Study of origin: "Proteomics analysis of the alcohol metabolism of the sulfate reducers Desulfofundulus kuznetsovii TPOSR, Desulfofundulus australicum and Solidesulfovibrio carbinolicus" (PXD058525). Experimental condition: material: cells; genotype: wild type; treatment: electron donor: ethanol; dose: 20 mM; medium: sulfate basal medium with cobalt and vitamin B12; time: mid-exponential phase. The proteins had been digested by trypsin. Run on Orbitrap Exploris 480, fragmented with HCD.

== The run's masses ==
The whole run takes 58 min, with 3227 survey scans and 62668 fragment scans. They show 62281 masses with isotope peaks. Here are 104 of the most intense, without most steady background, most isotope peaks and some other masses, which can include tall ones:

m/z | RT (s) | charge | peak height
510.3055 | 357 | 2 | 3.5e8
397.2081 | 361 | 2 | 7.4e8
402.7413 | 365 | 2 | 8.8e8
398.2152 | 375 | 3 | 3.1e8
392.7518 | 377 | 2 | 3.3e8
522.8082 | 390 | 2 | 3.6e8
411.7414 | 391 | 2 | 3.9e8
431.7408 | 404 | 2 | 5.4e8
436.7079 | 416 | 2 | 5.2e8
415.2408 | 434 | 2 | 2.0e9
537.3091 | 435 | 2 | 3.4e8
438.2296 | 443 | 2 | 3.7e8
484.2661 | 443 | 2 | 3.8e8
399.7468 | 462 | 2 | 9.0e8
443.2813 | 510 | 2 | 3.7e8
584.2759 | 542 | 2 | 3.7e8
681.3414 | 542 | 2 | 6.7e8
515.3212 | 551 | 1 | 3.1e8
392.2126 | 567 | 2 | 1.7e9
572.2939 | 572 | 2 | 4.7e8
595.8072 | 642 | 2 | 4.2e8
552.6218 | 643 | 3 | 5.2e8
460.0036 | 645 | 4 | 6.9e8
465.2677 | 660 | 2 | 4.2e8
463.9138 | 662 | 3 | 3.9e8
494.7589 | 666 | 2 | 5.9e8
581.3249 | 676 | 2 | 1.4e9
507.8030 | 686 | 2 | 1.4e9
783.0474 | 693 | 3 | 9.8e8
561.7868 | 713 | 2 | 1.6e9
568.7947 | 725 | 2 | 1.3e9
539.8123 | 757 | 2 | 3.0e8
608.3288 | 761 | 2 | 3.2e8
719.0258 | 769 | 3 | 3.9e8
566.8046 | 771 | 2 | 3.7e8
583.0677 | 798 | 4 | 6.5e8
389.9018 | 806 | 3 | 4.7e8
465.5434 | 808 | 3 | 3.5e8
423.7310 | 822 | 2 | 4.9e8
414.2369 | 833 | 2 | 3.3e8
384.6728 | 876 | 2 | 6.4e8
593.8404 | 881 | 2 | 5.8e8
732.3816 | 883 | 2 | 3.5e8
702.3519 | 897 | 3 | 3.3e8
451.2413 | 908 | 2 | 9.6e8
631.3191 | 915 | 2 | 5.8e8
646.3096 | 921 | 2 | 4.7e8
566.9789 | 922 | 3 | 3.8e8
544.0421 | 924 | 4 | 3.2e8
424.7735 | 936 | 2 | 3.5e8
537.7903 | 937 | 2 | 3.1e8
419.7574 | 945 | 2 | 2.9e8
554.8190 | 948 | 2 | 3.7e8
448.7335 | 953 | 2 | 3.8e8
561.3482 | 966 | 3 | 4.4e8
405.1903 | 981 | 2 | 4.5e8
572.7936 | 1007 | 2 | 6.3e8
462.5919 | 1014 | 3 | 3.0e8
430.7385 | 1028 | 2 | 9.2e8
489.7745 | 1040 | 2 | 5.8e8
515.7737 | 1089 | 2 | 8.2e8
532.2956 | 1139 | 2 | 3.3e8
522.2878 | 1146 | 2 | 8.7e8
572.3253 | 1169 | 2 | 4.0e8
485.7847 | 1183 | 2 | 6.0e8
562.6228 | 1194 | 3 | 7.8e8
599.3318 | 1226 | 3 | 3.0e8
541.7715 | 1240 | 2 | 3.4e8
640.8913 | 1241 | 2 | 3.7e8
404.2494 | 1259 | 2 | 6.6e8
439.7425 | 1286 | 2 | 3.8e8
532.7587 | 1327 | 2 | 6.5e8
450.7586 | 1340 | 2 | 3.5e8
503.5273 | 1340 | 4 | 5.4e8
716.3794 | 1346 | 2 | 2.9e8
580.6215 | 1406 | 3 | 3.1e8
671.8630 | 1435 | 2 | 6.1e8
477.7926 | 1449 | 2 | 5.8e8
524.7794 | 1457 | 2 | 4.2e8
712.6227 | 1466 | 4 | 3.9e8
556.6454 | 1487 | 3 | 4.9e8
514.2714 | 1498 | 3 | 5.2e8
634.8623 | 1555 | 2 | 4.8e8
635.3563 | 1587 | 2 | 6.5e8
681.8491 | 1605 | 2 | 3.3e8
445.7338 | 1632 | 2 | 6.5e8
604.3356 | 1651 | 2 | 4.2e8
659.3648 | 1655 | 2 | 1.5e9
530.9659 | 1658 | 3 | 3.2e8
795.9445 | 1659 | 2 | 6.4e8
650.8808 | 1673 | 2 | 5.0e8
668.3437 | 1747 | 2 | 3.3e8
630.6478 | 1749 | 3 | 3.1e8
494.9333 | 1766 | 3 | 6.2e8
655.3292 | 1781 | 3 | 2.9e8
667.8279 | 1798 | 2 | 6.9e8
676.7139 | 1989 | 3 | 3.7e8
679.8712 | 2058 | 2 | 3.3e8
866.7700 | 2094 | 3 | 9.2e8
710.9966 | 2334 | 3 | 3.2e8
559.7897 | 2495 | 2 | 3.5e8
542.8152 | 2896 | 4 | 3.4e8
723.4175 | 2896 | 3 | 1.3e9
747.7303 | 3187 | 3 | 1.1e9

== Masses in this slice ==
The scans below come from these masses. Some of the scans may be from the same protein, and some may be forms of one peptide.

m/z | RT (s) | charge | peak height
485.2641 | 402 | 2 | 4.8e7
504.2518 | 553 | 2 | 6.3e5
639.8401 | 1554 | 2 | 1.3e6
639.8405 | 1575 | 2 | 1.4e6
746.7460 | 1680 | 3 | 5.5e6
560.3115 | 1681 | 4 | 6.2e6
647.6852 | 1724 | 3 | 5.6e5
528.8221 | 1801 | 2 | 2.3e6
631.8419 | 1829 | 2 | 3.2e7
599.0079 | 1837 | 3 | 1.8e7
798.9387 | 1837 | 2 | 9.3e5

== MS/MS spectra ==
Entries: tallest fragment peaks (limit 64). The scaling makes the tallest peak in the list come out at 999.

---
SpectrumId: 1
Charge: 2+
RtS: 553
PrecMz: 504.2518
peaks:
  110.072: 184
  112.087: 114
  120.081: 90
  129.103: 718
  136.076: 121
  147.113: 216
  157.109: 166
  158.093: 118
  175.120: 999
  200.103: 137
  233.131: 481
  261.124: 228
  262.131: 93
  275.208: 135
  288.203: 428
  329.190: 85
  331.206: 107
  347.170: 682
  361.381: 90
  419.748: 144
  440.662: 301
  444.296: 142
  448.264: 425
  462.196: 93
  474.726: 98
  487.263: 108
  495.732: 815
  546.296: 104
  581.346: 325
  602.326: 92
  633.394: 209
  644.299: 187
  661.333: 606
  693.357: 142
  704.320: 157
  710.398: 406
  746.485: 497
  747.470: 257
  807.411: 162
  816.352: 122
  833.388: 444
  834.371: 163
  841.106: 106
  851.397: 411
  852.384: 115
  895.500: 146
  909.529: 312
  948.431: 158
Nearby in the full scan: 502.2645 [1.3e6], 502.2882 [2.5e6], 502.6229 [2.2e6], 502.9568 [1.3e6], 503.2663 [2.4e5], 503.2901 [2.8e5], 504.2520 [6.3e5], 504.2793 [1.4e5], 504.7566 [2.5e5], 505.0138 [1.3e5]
First choice: RFIEDGDR
How sure: firm, 99%
Protein: Translation initiation factor IF-3 (infC, A0A4P6HPB4, Solidesulfovibrio carbinolicus)
Fragment matches:
  175.120 y1
  495.732 precursor-NH3^2
  347.170 y3
  661.333 b5
  833.388 b7
  851.397 y7
  644.299 b5-NH3
  157.109 y1-H2O
  834.371 y7-NH3
  704.320 y6
  816.352 b7-NH3
  158.093 y1-NH3
  112.087 imm R-NH3
  546.296 b4
  462.196 y4
  120.081 imm F

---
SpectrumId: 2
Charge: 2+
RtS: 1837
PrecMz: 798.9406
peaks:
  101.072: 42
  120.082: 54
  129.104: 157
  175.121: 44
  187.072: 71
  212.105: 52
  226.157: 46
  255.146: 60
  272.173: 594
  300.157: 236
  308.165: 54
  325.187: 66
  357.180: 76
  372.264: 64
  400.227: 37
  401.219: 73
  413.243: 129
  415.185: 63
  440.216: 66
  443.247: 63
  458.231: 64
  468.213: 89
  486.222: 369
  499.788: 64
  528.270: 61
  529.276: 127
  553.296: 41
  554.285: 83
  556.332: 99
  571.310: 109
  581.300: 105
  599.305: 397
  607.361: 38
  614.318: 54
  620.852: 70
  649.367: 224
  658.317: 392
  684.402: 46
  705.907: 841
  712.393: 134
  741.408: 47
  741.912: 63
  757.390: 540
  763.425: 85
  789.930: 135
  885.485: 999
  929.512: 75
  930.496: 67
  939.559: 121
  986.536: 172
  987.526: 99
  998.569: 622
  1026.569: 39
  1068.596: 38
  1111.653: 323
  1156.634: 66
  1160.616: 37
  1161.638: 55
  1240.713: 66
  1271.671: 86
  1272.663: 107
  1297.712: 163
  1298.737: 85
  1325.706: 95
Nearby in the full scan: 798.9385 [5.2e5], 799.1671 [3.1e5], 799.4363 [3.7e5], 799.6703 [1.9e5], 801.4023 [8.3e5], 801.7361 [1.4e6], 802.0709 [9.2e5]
First choice: ADLGELIKVEQEPR
How sure: firm, 99%
Protein: Translation initiation factor IF-3 (infC, A0A4P6HPB4, Solidesulfovibrio carbinolicus)
Fragment matches:
  885.485 y7
  705.907 y12^2
  998.569 y8
  272.173 y2
  757.390 y6
  599.305 b6
  658.317 y5
  486.222 b5
  1111.653 y9
  300.157 b3
  649.367 y11^2
  1297.712 y11
  789.930 precursor-H2O^2
  712.393 b7
  413.243 internal LGEL
  529.276 y4
  939.559 b9
  571.310 a6
  581.300 b6-H2O
  556.332 y9^2
  1325.706 b12
  468.213 b5-H2O
  763.425 y13^2
  357.180 b4
  401.219 y3
  187.072 b2
  620.852 y10^2
  1240.713 y10
  458.231 a5
  499.788 y8^2
  415.185 internal DLGE
  443.247 y7^2
  255.146 y2-NH3
  684.402 a7
  175.121 y1
  101.072 imm Q
  1068.596 b10

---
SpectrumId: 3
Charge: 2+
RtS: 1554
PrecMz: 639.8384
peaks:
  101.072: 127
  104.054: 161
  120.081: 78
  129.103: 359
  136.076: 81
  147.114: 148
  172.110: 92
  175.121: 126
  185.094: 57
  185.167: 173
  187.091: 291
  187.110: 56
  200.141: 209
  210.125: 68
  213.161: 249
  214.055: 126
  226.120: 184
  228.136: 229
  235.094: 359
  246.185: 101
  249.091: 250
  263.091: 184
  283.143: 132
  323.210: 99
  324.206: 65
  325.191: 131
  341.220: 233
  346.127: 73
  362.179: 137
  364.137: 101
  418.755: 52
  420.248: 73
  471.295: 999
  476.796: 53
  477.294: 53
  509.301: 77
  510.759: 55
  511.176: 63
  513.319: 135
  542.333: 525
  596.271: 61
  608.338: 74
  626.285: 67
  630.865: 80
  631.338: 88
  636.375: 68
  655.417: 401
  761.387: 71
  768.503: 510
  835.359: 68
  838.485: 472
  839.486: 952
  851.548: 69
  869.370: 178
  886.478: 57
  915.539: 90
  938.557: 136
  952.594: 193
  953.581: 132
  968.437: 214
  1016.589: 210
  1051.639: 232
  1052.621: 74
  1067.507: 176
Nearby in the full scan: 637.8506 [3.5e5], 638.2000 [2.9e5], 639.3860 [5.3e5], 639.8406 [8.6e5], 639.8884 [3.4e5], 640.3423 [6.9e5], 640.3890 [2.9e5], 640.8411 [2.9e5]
First choice: MMTM(+15.99)LLAPQVK
How sure: firm, 99%
Protein: Translation initiation factor IF-3 (infC, A0A4P6HPB4, Solidesulfovibrio carbinolicus)
Fragment matches:
  471.295 y4
  542.333 y5
  768.503 y7
  655.417 y6
  129.103 y1-H2O
  235.094 a2
  1016.589 y9
  952.594 y9-CH4SO
  263.091 b2
  104.054 imm M
  147.114 y1
  362.179 internal TM(+15.99)L
  325.191 internal PQV
  101.072 imm Q
  246.185 y2
  364.137 b3
  915.539 y8
  346.127 b3-H2O
  511.176 b4

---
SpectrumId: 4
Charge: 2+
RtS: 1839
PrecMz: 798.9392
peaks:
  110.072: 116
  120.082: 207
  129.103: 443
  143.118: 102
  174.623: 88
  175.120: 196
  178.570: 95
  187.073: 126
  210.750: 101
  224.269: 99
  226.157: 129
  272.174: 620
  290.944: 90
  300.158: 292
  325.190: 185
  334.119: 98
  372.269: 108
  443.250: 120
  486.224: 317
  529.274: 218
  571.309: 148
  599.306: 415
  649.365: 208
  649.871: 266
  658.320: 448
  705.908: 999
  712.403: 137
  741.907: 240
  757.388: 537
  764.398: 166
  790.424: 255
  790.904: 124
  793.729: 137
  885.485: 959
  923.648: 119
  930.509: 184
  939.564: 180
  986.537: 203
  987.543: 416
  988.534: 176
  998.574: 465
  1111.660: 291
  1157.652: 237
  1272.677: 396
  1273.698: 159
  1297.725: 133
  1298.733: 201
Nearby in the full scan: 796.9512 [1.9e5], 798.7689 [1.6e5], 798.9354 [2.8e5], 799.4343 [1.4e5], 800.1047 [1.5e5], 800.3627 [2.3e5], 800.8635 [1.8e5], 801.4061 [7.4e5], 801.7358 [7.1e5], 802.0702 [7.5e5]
The same precursor as scan 2 and at about the same time. Shared peaks include that scan's y6, y7, y7^2, y8, y9, y11, y11^2 and y12^2.
First choice: ADLGELIKVEQEPR
How sure: firm, 99%
Protein: Translation initiation factor IF-3 (infC, A0A4P6HPB4, Solidesulfovibrio carbinolicus)
Fragment matches:
  705.908 y12^2
  885.485 y7
  272.174 y2
  757.388 y6
  998.574 y8
  658.320 y5
  599.306 b6
  486.224 b5
  300.158 b3
  1111.660 y9
  649.871 y11^2 13C
  790.424 precursor-NH3^2
  529.274 y4
  649.365 y11^2
  1298.733 y11 13C
  175.120 y1
  939.564 b9
  571.309 a6
  712.403 b7
  1297.725 y11
  187.073 b2
  443.250 y7^2

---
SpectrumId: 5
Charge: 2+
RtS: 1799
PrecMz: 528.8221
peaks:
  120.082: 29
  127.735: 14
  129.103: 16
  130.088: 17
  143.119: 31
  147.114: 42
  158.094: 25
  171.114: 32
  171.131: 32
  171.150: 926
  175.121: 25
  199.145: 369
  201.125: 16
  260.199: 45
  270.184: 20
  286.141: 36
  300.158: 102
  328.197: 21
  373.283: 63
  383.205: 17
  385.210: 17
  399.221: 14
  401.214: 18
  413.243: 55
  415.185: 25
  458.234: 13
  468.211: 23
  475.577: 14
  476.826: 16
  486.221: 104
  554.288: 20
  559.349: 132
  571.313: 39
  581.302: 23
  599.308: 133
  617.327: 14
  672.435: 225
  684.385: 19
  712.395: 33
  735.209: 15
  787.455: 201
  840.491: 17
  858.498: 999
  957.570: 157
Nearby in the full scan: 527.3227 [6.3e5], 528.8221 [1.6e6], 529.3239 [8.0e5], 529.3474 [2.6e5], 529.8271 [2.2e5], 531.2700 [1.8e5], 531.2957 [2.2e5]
First choice: VVADLGELIK
How sure: firm, 99%
Protein: Translation initiation factor IF-3 (infC, A0A4P6HPB4, Solidesulfovibrio carbinolicus)
Fragment matches:
  858.498 y8
  171.150 a2
  199.145 b2
  672.435 y6
  787.455 y7
  957.570 y9
  559.349 y5
  300.158 internal ADL
  373.283 y3
  413.243 internal LGEL
  260.199 y2
  147.114 y1
  286.141 internal VAD
  171.114 internal VA
  143.119 internal VA-CO
  415.185 internal DLGE
  270.184 b3
  840.491 y8-H2O
  385.210 b4
  130.088 y1-NH3
  129.103 y1-H2O

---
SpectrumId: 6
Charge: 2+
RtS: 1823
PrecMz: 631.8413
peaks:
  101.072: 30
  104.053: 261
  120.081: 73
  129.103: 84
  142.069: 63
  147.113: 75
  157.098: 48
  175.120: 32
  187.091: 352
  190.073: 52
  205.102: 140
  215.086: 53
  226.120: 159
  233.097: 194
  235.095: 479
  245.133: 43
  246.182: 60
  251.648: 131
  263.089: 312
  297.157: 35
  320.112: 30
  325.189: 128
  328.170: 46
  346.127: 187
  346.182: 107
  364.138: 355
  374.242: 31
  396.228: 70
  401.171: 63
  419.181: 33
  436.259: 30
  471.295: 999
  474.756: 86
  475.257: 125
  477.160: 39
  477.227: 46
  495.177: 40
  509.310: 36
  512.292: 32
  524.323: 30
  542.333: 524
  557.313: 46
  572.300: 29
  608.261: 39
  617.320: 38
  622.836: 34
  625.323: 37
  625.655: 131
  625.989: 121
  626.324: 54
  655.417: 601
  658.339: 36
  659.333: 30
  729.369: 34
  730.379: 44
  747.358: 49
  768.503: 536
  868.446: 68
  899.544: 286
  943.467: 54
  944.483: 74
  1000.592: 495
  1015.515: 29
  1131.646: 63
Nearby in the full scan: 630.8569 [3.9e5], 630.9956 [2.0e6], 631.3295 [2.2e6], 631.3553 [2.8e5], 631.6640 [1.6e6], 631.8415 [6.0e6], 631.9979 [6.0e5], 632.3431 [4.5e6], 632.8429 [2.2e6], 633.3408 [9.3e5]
Compared with scan 3, the neutral mass is about 15.99 Da lighter. The peaks in common include that scan's b2, b3, y1, y2, y4, y5, y6 and y7. Shifted by that mass: scan 3's b4 to 495.177, y8 to 899.544, y9 to 1000.592.
First choice: MMTMLLAPQVK
How sure: firm, 99%
Protein: Translation initiation factor IF-3 (infC, A0A4P6HPB4, Solidesulfovibrio carbinolicus)
Fragment matches:
  471.295 y4
  655.417 y6
  768.503 y7
  542.333 y5
  1000.592 y9
  235.095 a2
  364.138 b3
  263.089 b2
  899.544 y8
  104.053 imm M
  233.097 internal MT
  346.127 b3-H2O
  226.120 internal PQ
  205.102 internal MT-CO
  325.189 internal PQV
  346.182 internal TML
  129.103 y1-H2O
  147.113 y1
  396.228 internal APQV
  246.182 y2
  215.086 internal MT-H2O
  328.170 internal TML-H2O
  557.313 y10-H2O^2
  245.133 internal ML
  495.177 b4
  608.261 b5
  297.157 internal APQ
  622.836 precursor-H2O^2
  374.242 y3
  101.072 imm Q

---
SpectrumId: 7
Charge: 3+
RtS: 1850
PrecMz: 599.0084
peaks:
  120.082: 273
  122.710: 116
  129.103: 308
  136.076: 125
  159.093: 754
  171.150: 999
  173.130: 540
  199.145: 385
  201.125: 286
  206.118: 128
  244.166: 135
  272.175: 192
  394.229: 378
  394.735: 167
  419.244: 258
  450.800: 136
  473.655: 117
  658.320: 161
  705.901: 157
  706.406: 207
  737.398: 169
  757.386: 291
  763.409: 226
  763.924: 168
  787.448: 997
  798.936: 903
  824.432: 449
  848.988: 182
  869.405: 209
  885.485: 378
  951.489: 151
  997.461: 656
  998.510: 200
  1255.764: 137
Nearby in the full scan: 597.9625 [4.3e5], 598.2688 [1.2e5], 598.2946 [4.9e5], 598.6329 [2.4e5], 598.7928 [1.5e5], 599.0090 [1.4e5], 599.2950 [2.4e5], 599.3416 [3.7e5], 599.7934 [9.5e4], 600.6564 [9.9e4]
Against scan 2, the neutral mass is about 198.14 Da heavier. The two peak together, so the shorter may have broken off the longer in the ion source. Recurring here: scan 2's y2, y5, y6, y7, y12^2 and y13^2.
First choice: VVADLGELIKVEQEPR
How sure: good, 90%
Protein: Translation initiation factor IF-3 (infC, A0A4P6HPB4, Solidesulfovibrio carbinolicus)
Fragment matches:
  171.150 a2
  798.936 y14^2
  199.145 b2
  885.485 y7
  757.386 y6
  763.409 y13^2
  706.406 y12^2 13C
  272.175 y2
  658.320 y5
  705.901 y12^2

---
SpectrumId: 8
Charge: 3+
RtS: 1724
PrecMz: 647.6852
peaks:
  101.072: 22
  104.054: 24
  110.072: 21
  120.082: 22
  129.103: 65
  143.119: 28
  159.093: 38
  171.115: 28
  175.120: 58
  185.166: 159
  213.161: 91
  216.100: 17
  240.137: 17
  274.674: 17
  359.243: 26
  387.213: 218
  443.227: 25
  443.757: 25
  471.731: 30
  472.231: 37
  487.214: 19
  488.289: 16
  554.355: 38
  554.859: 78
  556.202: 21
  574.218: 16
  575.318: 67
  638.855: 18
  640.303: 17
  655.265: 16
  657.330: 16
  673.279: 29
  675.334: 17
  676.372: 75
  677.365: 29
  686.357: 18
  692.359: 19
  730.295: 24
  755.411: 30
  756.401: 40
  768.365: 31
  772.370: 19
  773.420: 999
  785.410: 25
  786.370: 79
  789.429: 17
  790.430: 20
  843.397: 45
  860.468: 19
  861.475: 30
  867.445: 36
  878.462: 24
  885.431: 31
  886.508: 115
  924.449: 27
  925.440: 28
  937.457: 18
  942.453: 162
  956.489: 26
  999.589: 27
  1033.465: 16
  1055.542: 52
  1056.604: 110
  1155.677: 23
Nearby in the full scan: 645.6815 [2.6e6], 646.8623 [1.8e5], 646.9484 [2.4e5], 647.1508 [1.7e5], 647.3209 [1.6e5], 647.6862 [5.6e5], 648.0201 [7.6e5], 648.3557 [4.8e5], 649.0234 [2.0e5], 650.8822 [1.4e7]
First choice: VIADDGSQVGIIPTSEALR
How sure: firm, 99%
Protein: Translation initiation factor IF-3 (infC, A0A4P6HPB4, Solidesulfovibrio carbinolicus)
Fragment matches:
  773.420 y7
  387.213 y7^2
  942.453 b10
  185.166 a2
  886.508 y8
  1056.604 y10
  213.161 b2
  786.370 b8
  676.372 y6
  575.318 y5
  175.120 y1
  1055.542 b11
  756.401 y7-NH3
  768.365 b8-H2O
  885.431 b9
  755.411 y7-H2O
  171.115 internal GI
  143.119 internal GI-CO
  925.440 b10-NH3
  999.589 y9
  924.449 b10-H2O
  359.243 y3
  443.757 y8^2
  1155.677 y11
  101.072 imm Q
  216.100 internal SQ
  640.303 b7-H2O
  488.289 y4

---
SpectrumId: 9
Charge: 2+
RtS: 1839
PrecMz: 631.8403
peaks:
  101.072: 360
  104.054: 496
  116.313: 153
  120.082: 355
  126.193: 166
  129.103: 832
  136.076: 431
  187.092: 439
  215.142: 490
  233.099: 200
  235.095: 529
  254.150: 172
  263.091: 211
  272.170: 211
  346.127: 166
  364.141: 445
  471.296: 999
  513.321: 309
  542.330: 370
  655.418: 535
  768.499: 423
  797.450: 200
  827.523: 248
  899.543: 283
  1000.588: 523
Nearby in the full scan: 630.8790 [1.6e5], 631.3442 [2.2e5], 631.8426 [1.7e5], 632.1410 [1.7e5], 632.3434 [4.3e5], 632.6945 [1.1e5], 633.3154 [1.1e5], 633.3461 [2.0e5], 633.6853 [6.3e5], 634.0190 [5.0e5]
The same precursor as scan 6 and at about the same time. The peaks in common include that scan's b2, b3, y4, y5, y6, y7, y8 and y9.
First choice: MMTMLLAPQVK
How sure: firm, 99%
Protein: Translation initiation factor IF-3 (infC, A0A4P6HPB4, Solidesulfovibrio carbinolicus)
Fragment matches:
  471.296 y4
  129.103 y1-H2O
  655.418 y6
  235.095 a2
  1000.588 y9
  104.054 imm M
  364.141 b3
  768.499 y7
  542.330 y5
  101.072 imm Q
  899.543 y8
  263.091 b2
  233.099 internal MT
  346.127 b3-H2O

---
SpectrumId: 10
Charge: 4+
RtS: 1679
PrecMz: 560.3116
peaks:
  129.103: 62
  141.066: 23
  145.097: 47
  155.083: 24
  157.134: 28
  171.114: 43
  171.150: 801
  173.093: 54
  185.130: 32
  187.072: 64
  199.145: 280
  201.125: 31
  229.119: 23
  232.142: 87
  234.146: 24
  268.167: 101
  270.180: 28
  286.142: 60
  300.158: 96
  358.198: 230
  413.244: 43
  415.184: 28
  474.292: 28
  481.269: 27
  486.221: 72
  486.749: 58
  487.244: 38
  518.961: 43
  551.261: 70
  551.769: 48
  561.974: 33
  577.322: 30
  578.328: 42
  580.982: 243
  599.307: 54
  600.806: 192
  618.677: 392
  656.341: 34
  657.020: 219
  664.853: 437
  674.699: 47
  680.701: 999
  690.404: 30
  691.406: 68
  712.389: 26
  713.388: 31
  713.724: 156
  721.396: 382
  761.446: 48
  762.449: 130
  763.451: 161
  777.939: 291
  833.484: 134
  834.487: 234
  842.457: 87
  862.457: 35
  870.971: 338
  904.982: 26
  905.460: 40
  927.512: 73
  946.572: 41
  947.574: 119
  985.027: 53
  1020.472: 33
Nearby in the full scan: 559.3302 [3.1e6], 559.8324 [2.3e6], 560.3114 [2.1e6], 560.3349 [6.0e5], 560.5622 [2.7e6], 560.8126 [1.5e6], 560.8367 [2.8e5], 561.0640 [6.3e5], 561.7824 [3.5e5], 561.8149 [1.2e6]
Compared with scan 7, this peptide measures about 443.21 Da heavier. Shared peaks include that scan's b2. Shifted by that mass, divided by the ion's charge: scan 7's y12^2 to 927.512 (y16^2 here), y13^2 to 985.027 (y17^2 here).
First choice: VVADLGELIKVEQEPRTEGR
How sure: firm, 99%
Protein: Translation initiation factor IF-3 (infC, A0A4P6HPB4, Solidesulfovibrio carbinolicus)
Fragment matches:
  680.701 y18^3
  171.150 a2
  664.853 y11^2
  618.677 y16^3
  721.396 y12^2
  870.971 y15^2
  777.939 y13^2
  199.145 b2
  580.982 y15^3
  358.198 y6^2
  657.020 y17^3
  600.806 y10^2
  713.724 y19^3
  300.158 internal ADL
  232.142 y2
  842.457 y14^2
  927.512 y16^2
  486.221 internal VEQE
  187.072 internal AD
  286.142 internal VAD
  486.749 y8^2
  985.027 y17^2
  171.114 internal VA
  413.244 internal LGEL
  518.961 y13^3
  862.457 y15-NH3^2
  656.341 y11-NH3^2
  561.974 y14^3
  201.125 internal DL-CO
  270.180 b3
  415.184 internal DLGE
  481.269 y12^3
  712.389 y12-H2O^2
  229.119 internal DL

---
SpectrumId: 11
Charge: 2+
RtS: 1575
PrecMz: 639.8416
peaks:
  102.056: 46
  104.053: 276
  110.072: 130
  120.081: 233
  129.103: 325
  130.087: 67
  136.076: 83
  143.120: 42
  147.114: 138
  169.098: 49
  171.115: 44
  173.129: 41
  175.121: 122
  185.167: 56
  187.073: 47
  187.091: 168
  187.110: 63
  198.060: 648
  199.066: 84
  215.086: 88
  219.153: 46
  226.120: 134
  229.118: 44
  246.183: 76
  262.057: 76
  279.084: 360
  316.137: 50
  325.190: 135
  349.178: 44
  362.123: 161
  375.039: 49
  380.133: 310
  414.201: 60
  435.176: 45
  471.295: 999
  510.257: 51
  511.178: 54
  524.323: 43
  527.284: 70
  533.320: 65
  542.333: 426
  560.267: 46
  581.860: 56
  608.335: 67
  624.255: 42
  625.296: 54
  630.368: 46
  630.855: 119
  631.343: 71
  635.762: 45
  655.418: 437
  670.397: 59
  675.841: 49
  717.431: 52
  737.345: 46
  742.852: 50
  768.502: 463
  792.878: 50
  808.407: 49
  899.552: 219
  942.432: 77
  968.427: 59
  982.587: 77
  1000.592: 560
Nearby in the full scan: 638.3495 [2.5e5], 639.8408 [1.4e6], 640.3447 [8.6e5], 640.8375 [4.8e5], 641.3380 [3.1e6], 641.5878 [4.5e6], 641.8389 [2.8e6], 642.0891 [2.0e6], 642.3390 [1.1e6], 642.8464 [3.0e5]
The same precursor as scan 3 and at about the same time. A modification may sit on another residue here, which would move the fragments between the two sites. Shared peaks include scan 3's b4, y1, y2, y4, y5, y6 and y7.
First choice: MM(+15.99)TMLLAPQVK
How sure: fair, 80%
Alternative assignments: M(+15.99)MTMLLAPQVK - speculative, 20%
Protein: Translation initiation factor IF-3 (infC, A0A4P6HPB4, Solidesulfovibrio carbinolicus)
Fragment matches, taking the likeliest candidate:
  471.295 y4
  1000.592 y9
  768.502 y7
  655.418 y6
  542.333 y5
  279.084 b2
  129.103 y1-H2O
  380.133 b3
  104.053 imm M
  899.552 y8
  362.123 b3-H2O
  147.114 y1
  325.190 internal PQV
  226.120 internal PQ
  215.086 b2-CH4SO
  982.587 y9-H2O
  246.183 y2
  130.087 y1-NH3
  511.178 b4
  316.137 b3-CH4SO
  169.098 internal AP
  737.345 b6
  624.255 b5

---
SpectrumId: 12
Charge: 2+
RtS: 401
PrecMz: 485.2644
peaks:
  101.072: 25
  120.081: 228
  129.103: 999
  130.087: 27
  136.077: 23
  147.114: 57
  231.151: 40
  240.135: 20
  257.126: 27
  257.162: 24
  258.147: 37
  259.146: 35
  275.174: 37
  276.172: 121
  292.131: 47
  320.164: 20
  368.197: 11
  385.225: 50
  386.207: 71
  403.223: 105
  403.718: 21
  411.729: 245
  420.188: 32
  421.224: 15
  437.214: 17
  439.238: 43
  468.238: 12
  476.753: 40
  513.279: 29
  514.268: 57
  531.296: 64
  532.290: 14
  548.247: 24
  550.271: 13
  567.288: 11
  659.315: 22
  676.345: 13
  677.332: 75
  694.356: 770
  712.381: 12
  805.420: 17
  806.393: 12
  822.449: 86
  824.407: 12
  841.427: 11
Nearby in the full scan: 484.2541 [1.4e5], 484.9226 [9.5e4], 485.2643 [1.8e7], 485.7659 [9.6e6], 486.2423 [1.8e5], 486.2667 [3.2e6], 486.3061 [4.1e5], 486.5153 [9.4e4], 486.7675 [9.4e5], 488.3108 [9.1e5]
First choice: FKYQQQK
How sure: firm, 99%
Protein: Translation initiation factor IF-3 (infC, A0A4P6HPB4, Solidesulfovibrio carbinolicus)
Fragment matches:
  129.103 y1-H2O
  694.356 y5
  411.729 y6^2
  120.081 imm F
  276.172 b2
  403.223 y6-NH3^2
  822.449 y6
  677.332 b5-H2O
  386.207 y3-NH3
  531.296 y4
  147.114 y1
  514.268 y4-NH3
  385.225 y3-H2O
  292.131 internal YQ
  439.238 b3
  476.753 precursor-NH3^2
  275.174 y2
  258.147 y2-NH3
  259.146 b2-NH3
  420.188 internal YQQ
  513.279 y4-H2O
  130.087 y1-NH3
  257.126 internal QQ
  101.072 imm Q
  257.162 y2-H2O
  548.247 internal YQQQ
  136.077 imm Y
  805.420 y6-NH3
  421.224 b3-H2O
  550.271 b4-NH3
  806.393 b6-NH3
  567.288 b4

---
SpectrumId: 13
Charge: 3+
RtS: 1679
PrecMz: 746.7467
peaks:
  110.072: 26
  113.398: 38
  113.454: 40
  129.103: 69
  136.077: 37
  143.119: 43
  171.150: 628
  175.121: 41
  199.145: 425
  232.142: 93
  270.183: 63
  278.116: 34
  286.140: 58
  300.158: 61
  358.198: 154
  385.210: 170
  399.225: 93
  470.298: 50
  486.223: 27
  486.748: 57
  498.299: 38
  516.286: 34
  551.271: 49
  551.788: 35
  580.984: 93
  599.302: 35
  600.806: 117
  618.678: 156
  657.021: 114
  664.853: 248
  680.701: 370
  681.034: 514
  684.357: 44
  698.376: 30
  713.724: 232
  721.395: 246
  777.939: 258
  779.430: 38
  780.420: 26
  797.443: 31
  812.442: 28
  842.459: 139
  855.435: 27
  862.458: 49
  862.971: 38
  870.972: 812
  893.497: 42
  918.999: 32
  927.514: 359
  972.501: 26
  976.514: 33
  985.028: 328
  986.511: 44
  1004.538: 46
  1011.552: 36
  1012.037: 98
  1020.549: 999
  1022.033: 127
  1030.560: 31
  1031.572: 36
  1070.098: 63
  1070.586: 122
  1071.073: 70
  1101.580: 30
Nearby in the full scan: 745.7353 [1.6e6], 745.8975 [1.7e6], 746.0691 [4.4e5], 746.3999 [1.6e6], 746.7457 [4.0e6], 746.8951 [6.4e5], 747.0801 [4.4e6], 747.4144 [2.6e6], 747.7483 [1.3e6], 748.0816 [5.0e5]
The same neutral mass as scan 10, at another charge and at about the same time. Shared peaks include scan 10's y13^2, y14^2, y15^2, y16^2, y17^2, y17^3, y18^3 and y19^3.
First choice: VVADLGELIKVEQEPRTEGR
How sure: firm, 99%
Protein: Translation initiation factor IF-3 (infC, A0A4P6HPB4, Solidesulfovibrio carbinolicus)
Fragment matches:
  1020.549 y18^2
  870.972 y15^2
  171.150 a2
  681.034 y18^3 13C
  199.145 b2
  680.701 y18^3
  927.514 y16^2
  985.028 y17^2
  777.939 y13^2
  664.853 y11^2
  721.395 y12^2
  713.724 y19^3
  385.210 b4
  358.198 y6^2
  842.459 y14^2
  600.806 y10^2
  657.021 y17^3
  1012.037 y18-NH3^2
  232.142 y2
  399.225 internal VADL
  270.183 b3
  300.158 internal ADL
  286.140 internal VAD
  486.748 y8^2
  470.298 a5
  862.458 y15-NH3^2
  551.271 y9^2
  684.357 b7
  175.121 y1
  779.430 b8-H2O
  498.299 b5
  976.514 y17-NH3^2
  918.999 y16-NH3^2
  797.443 b8
  486.223 internal VEQE
  972.501 y8

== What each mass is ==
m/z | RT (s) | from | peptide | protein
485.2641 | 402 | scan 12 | FKYQQQK | infC
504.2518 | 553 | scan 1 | RFIEDGDR | infC
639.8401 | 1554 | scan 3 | MMTM(+15.99)LLAPQVK | infC
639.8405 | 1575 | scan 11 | MM(+15.99)TMLLAPQVK (site uncertain) | infC
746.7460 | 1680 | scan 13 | VVADLGELIKVEQEPRTEGR | infC
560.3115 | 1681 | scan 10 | VVADLGELIKVEQEPRTEGR | infC
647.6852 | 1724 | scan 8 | VIADDGSQVGIIPTSEALR | infC
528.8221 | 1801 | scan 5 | VVADLGELIK | infC
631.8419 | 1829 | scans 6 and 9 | MMTMLLAPQVK | infC
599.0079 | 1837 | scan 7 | VVADLGELIKVEQEPR | infC
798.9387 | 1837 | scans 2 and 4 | ADLGELIKVEQEPR | infC

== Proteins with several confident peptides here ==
- Scans 1, 2, 3, 4, 5, 6, 7, 8, 9, 10, 11, 12 and 13: 8 peptides of Translation initiation factor IF-3 (infC, A0A4P6HPB4, Solidesulfovibrio carbinolicus). These scans cover residues 27-45, 74-80, 117-124 and 149-179 of its 185 residues.